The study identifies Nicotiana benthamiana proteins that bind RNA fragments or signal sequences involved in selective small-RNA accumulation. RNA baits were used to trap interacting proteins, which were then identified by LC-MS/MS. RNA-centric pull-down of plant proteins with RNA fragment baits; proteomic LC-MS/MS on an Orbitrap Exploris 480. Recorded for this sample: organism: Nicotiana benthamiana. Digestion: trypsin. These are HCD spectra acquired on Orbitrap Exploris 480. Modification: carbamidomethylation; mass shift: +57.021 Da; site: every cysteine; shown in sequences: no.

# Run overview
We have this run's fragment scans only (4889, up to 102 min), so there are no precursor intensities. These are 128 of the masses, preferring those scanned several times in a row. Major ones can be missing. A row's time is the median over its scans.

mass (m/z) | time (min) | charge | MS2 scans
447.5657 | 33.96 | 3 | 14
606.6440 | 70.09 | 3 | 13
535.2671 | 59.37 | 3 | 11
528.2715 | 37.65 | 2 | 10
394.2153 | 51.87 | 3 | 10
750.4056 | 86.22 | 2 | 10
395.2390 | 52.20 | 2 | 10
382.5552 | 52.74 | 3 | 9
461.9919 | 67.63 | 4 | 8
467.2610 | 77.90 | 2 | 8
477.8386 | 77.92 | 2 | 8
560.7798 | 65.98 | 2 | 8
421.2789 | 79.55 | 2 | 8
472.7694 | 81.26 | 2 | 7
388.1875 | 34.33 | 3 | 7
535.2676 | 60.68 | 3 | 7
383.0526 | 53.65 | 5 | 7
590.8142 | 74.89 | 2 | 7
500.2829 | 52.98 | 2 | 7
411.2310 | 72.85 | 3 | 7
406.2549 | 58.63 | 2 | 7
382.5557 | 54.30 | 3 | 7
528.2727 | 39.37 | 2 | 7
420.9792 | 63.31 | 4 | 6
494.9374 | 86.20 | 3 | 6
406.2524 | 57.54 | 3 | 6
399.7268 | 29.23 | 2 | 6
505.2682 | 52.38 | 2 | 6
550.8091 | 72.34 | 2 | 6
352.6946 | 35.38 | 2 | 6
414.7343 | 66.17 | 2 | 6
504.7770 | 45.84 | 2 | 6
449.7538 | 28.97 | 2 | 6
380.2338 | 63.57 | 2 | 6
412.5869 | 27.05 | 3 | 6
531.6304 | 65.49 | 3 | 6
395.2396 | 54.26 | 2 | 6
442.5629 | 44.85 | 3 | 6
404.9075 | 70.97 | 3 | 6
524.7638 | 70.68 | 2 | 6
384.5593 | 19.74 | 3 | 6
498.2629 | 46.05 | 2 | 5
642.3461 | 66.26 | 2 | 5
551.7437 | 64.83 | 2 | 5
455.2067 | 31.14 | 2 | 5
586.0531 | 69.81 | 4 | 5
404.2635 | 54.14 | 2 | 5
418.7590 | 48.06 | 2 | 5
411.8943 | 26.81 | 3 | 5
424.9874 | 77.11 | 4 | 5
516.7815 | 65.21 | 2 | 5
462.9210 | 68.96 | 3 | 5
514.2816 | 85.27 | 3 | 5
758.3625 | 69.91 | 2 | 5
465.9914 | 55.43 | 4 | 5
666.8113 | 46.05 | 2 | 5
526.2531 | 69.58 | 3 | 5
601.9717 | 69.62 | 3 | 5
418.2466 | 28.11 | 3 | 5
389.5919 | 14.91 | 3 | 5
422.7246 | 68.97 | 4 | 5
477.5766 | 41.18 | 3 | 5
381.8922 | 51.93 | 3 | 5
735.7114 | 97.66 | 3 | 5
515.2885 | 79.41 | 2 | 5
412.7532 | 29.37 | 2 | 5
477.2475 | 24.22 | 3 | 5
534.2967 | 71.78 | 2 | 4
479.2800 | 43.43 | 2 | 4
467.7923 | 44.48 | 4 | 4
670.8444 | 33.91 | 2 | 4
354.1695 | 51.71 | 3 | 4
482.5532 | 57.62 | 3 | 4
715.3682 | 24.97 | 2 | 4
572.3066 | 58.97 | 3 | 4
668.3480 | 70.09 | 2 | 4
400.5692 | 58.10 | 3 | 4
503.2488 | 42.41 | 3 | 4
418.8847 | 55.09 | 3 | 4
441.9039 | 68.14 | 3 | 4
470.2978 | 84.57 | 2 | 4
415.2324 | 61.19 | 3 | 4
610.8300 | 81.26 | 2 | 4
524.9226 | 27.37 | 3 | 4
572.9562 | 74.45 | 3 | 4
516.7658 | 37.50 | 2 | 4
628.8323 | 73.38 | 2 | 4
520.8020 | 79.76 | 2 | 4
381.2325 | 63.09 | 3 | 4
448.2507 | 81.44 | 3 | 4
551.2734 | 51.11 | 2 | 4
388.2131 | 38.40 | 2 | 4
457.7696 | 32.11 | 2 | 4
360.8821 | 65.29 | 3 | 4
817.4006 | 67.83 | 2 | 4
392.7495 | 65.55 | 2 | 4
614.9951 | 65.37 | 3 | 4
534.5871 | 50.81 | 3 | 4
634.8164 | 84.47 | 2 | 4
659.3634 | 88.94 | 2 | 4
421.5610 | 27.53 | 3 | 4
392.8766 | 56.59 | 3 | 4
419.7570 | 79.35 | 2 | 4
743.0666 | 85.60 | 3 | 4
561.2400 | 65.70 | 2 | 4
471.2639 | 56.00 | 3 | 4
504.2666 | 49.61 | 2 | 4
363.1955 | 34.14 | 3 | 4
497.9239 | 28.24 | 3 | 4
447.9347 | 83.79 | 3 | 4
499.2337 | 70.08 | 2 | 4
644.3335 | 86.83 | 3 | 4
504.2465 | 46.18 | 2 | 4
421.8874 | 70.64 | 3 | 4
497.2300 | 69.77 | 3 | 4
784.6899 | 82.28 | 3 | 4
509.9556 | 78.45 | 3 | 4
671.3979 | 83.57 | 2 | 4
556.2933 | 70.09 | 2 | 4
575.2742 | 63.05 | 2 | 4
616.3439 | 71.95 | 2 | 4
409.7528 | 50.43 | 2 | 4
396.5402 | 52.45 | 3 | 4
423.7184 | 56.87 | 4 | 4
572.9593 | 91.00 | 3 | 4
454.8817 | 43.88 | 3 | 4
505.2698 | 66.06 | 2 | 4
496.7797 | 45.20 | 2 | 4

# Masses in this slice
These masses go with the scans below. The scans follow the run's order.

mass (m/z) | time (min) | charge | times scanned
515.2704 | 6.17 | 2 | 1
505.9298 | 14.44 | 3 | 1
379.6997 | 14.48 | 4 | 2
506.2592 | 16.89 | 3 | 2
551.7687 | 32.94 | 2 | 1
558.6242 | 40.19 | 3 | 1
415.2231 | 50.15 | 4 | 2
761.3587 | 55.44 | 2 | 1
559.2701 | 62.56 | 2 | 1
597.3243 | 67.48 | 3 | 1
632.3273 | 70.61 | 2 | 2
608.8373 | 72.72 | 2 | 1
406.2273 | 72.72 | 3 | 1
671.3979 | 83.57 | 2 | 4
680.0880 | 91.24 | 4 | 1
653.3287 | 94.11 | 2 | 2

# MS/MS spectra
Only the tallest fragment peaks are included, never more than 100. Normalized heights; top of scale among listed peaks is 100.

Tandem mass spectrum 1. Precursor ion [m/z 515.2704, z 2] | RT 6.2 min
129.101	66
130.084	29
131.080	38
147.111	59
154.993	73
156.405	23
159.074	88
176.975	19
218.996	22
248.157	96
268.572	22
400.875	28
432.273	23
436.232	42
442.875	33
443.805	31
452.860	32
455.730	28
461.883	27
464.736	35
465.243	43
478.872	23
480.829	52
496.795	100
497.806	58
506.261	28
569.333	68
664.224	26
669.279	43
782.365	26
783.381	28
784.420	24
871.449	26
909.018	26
First choice: TGSSQHAITK - firm
Annotation:
129.101: y(1)-H2O
130.084: y(1)-NH3
131.080: a(2)
147.111: y(1)
159.074: b(2)
248.157: y(2)
432.273: y(4)
436.232: y(8)++
455.730: y(9)-H2O++
464.736: y(9)++
506.261: precursor-H2O++
569.333: y(5)
669.279: b(7)
782.365: b(8)
784.420: y(7)
871.449: y(8)

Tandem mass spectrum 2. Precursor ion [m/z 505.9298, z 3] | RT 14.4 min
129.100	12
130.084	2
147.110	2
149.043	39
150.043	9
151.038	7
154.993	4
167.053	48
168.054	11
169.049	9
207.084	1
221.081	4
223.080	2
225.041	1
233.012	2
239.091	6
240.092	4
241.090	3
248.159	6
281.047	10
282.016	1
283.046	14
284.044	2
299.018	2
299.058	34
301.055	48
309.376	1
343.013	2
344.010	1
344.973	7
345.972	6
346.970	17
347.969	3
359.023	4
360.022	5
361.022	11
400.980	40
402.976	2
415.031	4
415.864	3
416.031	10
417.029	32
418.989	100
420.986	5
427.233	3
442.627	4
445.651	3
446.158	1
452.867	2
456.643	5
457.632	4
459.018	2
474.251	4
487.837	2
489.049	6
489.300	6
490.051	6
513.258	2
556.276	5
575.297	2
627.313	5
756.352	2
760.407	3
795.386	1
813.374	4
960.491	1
First choice: RAQAEAEGKTPETK - good
Annotation:
129.100: y(1)-H2O
130.084: y(1)-NH3
147.110: y(1)
248.159: y(2)
427.233: b(4)
474.251: y(4)
556.276: b(5)
575.297: y(5)
627.313: b(6)
756.352: b(7)
760.407: y(7)
813.374: b(8)
960.491: y(9)

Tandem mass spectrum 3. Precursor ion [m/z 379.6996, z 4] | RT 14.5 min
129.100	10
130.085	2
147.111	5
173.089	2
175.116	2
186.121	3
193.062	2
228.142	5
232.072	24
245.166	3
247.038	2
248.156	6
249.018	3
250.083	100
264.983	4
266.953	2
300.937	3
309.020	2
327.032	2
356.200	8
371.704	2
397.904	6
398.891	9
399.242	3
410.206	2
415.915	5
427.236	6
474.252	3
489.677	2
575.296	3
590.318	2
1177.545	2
Same neutral mass as scan 2, in a different charge state and at about the same time. The peaks in common include scan 2's b(4), y(1), y(2), y(4) and y(5).
First choice: RAQAEAEGKTPETK - firm
Annotation:
129.100: y(1)-H2O
130.085: y(1)-NH3
147.111: y(1)
228.142: b(2)
248.156: y(2)
356.200: b(3)
371.704: y(7)-H2O++
399.242: a(4)
410.206: b(4)-NH3
427.236: b(4)
474.252: y(4)
575.296: y(5)

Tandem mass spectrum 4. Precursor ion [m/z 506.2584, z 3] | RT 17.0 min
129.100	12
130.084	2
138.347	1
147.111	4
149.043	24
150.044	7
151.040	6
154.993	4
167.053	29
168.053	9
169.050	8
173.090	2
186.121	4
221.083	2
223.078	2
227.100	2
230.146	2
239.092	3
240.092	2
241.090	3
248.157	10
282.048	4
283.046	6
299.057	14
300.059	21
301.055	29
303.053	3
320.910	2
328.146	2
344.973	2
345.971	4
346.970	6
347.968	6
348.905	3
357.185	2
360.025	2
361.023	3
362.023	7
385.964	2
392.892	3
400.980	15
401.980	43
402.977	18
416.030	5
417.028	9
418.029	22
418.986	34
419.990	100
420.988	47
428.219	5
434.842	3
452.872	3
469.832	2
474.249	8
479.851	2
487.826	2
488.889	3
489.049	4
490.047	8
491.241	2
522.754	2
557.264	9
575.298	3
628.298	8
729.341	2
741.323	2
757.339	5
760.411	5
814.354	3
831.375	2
Relative to scan 3, this peptide measures about 0.98 Da heavier. Recurring here: that scan's y(1), y(2), y(4) and y(5). Shifted by that mass: that scan's b(3) to 357.185, b(4) to 428.219.
First choice: RAQ(+0.98)AEAEGKTPETK - good
Annotation:
129.100: y(1)-H2O
130.084: y(1)-NH3
147.111: y(1)
230.146: y(2)-H2O
248.157: y(2)
357.185: b(3)
428.219: b(4)
474.249: y(4)
557.264: b(5)
575.298: y(5)
628.298: b(6)
729.341: a(7)
757.339: b(7)
760.411: y(7)
814.354: b(8)

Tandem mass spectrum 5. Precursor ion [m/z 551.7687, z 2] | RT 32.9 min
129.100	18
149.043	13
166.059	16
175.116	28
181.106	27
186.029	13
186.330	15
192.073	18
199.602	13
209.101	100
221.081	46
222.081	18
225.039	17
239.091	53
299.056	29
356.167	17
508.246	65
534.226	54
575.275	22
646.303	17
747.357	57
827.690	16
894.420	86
First choice: AHFTAPSSER - firm
Annotation:
175.116: y(1)
181.106: a(2)
209.101: b(2)
356.167: b(3)
575.275: y(5)
646.303: y(6)
747.357: y(7)
894.420: y(8)

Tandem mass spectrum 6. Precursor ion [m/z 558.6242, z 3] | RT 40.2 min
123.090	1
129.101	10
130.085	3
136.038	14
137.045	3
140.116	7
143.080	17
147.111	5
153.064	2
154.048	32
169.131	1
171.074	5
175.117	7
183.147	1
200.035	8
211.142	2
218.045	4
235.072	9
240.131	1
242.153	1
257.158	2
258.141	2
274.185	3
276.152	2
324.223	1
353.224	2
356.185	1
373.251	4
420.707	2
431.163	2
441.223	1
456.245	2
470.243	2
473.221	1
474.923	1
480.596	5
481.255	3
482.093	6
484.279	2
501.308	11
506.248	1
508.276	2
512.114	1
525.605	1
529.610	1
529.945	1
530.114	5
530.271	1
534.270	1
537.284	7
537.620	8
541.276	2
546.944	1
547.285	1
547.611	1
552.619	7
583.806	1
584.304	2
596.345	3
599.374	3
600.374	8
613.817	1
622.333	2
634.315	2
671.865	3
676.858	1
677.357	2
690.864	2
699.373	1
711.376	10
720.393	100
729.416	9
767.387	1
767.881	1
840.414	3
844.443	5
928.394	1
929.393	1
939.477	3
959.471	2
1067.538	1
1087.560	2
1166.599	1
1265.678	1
First choice: SM(+15.99)PVRKDDEVQVVR - firm
Annotation:
171.074: b(2)-CH4SO
175.117: y(1)
235.072: b(2)
257.158: y(2)-NH3
274.185: y(2)
353.224: int(PVR)
373.251: y(3)
473.221: b(8)++
480.596: y(12)+++
484.279: y(4)-NH3
501.308: y(4)
529.610: y(13)+++
529.945: y(13)+++ iso1
537.284: precursor-CH4SO+++
537.620: precursor-CH4SO+++ iso1
552.619: precursor-H2O+++
596.345: int(PVRKD)
600.374: y(5)
613.817: y(10)-NH3++
622.333: y(10)++
671.865: y(11)++
720.393: y(12)++
729.416: y(6)
844.443: y(7)
959.471: y(8)
1087.560: y(9)

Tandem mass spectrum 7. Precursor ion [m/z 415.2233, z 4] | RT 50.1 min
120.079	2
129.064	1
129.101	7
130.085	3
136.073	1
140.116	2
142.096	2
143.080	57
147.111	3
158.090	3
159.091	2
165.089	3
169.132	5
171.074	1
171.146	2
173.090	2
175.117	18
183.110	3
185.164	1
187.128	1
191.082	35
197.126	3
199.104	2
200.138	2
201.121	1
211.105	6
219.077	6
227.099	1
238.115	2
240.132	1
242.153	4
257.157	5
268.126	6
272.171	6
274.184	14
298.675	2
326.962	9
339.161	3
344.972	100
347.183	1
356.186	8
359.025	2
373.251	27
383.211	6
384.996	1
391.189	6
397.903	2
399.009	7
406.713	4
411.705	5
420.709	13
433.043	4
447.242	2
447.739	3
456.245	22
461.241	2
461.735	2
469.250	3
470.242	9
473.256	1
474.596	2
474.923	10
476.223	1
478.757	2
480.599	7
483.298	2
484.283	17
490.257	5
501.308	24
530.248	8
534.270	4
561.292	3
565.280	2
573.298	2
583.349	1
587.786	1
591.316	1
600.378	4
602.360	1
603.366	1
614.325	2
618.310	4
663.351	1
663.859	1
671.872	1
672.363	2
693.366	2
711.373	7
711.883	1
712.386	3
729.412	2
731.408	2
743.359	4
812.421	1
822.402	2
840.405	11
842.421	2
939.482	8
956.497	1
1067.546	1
Relative to scan 6, this peptide measures about 15.99 Da lighter. Shared peaks include scan 6's y(1), y(2), y(3), y(4), y(5), y(6), y(11)++ and y(12)+++.
First choice: SMPVRKDDEVQVVR - firm
Annotation:
158.090: y(1)-NH3
175.117: y(1)
187.128: y(3)++
191.082: a(2)
219.077: b(2)
257.157: y(2)-NH3
274.184: y(2)
373.251: y(3)
480.599: y(12)+++
483.298: y(4)-H2O
484.283: y(4)-NH3
501.308: y(4)
583.349: y(5)-NH3
600.378: y(5)
663.351: y(11)-NH3++
663.859: y(11)-NH3++ iso1
671.872: y(11)++
711.373: int(PVRKDD)
711.883: y(12)-NH3++
712.386: y(6)-NH3
729.412: y(6)

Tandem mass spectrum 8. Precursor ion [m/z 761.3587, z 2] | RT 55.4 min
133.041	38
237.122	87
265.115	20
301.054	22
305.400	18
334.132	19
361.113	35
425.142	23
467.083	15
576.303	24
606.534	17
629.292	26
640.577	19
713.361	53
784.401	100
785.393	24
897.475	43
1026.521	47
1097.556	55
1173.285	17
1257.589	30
First choice: TYCAEIAHNVSTR - firm
Annotation:
133.041: imm C(cam)
237.122: a(2)
265.115: b(2)
361.113: int(CAE)
425.142: b(3)
576.303: y(5)
629.292: y(11)++
713.361: y(6)
784.401: y(7)
897.475: y(8)
1026.521: y(9)
1097.556: y(10)
1257.589: y(11)

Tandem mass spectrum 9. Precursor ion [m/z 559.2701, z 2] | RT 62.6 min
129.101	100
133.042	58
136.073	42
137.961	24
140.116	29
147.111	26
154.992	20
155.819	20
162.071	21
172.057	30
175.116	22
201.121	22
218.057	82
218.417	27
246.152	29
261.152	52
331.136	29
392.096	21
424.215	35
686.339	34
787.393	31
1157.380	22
First choice: CGLTYVYNK - firm
Annotation:
129.101: y(1)-H2O
133.042: a(1)
136.073: imm Y
147.111: y(1)
218.057: b(2)
261.152: y(2)
331.136: b(3)
424.215: y(3)
686.339: y(5)
787.393: y(6)

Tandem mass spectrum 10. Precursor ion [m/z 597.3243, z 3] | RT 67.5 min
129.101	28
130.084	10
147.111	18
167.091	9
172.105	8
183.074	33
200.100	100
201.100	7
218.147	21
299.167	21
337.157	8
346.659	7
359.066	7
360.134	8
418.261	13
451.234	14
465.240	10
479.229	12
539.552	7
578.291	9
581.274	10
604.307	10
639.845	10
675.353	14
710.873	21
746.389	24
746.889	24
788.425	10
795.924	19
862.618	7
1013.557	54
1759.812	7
First choice: AQVAAAAGHPQIAADSLAK - firm
Annotation:
129.101: y(1)-H2O
130.084: y(1)-NH3
147.111: y(1)
172.105: a(2)
183.074: b(2)-NH3
200.100: b(2)
218.147: y(2)
299.167: b(3)
337.157: int(AAGH)
418.261: y(4)
675.353: y(14)++
710.873: y(15)++
746.389: y(16)++
746.889: y(16)++ iso1
795.924: y(17)++
1013.557: y(10)

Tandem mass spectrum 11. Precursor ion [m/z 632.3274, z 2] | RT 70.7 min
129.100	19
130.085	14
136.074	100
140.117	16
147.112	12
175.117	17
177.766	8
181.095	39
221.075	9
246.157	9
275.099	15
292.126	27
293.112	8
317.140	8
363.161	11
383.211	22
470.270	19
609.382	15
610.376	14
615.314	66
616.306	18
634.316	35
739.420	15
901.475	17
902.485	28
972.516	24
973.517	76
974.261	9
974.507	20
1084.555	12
First choice: YQAYELIHAR - firm
Annotation:
136.074: imm Y
175.117: y(1)
246.157: y(2)
275.099: b(2)-NH3
292.126: b(2)
363.161: b(3)
383.211: y(3)
609.382: y(5)
901.475: y(7)
972.516: y(8)

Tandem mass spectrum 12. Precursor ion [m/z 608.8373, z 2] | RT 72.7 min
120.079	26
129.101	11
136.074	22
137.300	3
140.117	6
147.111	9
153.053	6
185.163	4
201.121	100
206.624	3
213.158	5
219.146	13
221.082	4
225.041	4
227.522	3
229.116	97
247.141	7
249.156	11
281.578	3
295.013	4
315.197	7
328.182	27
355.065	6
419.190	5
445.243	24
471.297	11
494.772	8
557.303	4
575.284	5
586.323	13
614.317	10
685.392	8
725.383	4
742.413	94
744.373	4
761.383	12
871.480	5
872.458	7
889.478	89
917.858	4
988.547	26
First choice: DIVFGVDRPAK - firm
Annotation:
120.079: imm F
129.101: y(1)-H2O
147.111: y(1)
185.163: int(IV-CO)
201.121: a(2)
213.158: int(IV)
219.146: int(VF-CO)
229.116: b(2)
247.141: int(VF)
315.197: y(3)
328.182: b(3)
419.190: int(FGVD)
445.243: y(8)++
471.297: y(4)
494.772: y(9)++
586.323: y(5)
685.392: y(6)
725.383: y(7)-NH3
742.413: y(7)
872.458: y(8)-NH3
889.478: y(8)
988.547: y(9)

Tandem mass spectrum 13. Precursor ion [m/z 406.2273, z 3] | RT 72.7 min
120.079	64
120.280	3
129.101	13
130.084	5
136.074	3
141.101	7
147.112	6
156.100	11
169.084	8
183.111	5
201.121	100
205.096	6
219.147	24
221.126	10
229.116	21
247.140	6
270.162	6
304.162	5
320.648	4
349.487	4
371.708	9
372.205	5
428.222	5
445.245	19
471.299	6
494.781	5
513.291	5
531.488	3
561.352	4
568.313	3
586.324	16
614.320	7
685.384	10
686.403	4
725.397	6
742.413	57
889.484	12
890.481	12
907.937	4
The same neutral mass as scan 12, at another charge and at about the same time. Shared peaks include scan 12's y(1), y(4), y(5), y(6), y(7), y(8), y(8)++ and y(9)++.
First choice: DIVFGVDRPAK - firm
Annotation:
120.079: imm F
129.101: y(1)-H2O
130.084: y(1)-NH3
147.112: y(1)
201.121: a(2)
205.096: int(FG)
219.147: int(VF-CO)
229.116: b(2)
247.140: int(VF)
304.162: int(VFG)
371.708: y(7)++
428.222: int(GVDR)
445.245: y(8)++
471.299: y(4)
494.781: y(9)++
568.313: y(5)-H2O
586.324: y(5)
685.384: y(6)
725.397: y(7)-NH3
742.413: y(7)
889.484: y(8)
890.481: y(8) iso1

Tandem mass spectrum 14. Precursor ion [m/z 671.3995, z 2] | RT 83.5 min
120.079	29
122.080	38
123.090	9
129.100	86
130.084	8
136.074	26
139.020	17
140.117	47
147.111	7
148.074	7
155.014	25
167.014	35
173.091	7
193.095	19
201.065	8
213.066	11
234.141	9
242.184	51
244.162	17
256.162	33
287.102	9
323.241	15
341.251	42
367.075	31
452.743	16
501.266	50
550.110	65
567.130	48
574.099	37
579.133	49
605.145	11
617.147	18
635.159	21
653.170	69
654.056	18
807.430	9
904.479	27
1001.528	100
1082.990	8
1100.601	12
First choice: LKVPPALNQFSK - firm
Annotation:
120.079: imm F
129.100: y(1)-H2O
130.084: y(1)-NH3
147.111: y(1)
234.141: y(2)
242.184: b(2)
323.241: b(3)-H2O
341.251: b(3)
452.743: y(8)++
501.266: y(9)++
807.430: y(7)
904.479: y(8)
1001.528: y(9)
1100.601: y(10)

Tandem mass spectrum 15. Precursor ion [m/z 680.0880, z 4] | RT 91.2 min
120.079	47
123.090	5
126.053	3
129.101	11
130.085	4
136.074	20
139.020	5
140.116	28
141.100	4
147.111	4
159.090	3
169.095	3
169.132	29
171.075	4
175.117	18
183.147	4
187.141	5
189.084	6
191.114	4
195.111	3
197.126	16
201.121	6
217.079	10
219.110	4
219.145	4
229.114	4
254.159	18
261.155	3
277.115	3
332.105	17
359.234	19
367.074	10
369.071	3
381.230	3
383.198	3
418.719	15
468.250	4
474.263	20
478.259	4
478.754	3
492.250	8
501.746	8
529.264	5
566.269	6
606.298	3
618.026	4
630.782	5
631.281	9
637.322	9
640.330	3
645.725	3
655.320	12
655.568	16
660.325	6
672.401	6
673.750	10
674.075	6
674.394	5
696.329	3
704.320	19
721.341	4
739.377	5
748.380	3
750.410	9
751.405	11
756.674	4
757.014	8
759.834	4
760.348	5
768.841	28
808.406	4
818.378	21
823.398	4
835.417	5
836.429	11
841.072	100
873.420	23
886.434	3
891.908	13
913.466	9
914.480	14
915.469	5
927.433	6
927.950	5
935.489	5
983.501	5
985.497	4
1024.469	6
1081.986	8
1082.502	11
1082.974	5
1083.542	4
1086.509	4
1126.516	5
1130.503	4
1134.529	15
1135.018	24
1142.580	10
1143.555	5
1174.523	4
First choice: VPPRPPGYAFVEFEEARDADDAIR - firm
Annotation:
120.079: imm F
136.074: imm Y
169.132: a(2)
175.117: y(1)
191.114: int(AF-CO)
195.111: int(PP)
197.126: b(2)
201.121: int(VE-CO)
219.110: int(AF)
229.114: int(VE)
254.159: int(PR)
277.115: int(EF)
359.234: y(3)
468.250: b(9)++
474.263: y(4)
501.746: y(9)++
566.269: y(10)++
630.782: y(11)++
660.325: y(6)
704.320: y(12)++
756.674: y(20)+++
757.014: y(20)+++ iso1
759.834: y(13)-H2O++
768.841: y(13)++
818.378: y(14)++
841.072: y(22)+++
873.420: y(23)+++
891.908: y(15)++
927.433: y(16)++
935.489: b(9)
1134.529: y(20)++

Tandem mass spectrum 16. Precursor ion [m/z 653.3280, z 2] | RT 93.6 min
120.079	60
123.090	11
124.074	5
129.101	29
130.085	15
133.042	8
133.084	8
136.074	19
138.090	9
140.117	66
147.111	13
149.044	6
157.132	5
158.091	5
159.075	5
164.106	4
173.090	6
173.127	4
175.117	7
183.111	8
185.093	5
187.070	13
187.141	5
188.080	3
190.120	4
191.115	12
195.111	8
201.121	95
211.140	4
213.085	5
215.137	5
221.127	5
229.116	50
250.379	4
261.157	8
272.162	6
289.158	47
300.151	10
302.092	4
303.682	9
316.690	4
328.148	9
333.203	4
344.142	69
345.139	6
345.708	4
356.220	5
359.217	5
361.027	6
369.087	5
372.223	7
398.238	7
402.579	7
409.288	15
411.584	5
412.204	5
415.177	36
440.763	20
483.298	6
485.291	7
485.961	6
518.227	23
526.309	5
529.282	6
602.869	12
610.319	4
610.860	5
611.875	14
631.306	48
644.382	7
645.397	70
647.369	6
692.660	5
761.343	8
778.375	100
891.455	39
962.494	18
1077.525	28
First choice: DLDALFLNDNR - firm
Annotation:
120.079: imm F
158.091: y(1)-NH3
159.075: int(DA-CO)
175.117: y(1)
187.070: int(DA)
201.121: a(2)
229.116: b(2)
261.157: int(LF)
289.158: y(2)
300.151: int(LDA)
344.142: b(3)
415.177: b(4)
518.227: y(4)
631.306: y(5)
761.343: y(6)-NH3
778.375: y(6)
891.455: y(7)
962.494: y(8)
1077.525: y(9)

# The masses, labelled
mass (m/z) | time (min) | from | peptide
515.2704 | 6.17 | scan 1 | TGSSQHAITK
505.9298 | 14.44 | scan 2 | RAQAEAEGKTPETK
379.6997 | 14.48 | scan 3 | RAQAEAEGKTPETK
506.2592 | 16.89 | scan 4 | RAQ(+0.98)AEAEGKTPETK
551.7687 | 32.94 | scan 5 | AHFTAPSSER
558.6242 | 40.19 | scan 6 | SM(+15.99)PVRKDDEVQVVR
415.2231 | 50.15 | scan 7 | SMPVRKDDEVQVVR
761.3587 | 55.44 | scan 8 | TYCAEIAHNVSTR
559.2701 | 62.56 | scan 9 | CGLTYVYNK
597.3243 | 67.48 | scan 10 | AQVAAAAGHPQIAADSLAK
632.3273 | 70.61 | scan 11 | YQAYELIHAR
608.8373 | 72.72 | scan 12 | DIVFGVDRPAK
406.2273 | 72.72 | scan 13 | DIVFGVDRPAK
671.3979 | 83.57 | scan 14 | LKVPPALNQFSK
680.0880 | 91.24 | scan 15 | VPPRPPGYAFVEFEEARDADDAIR
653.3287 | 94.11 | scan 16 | DLDALFLNDNR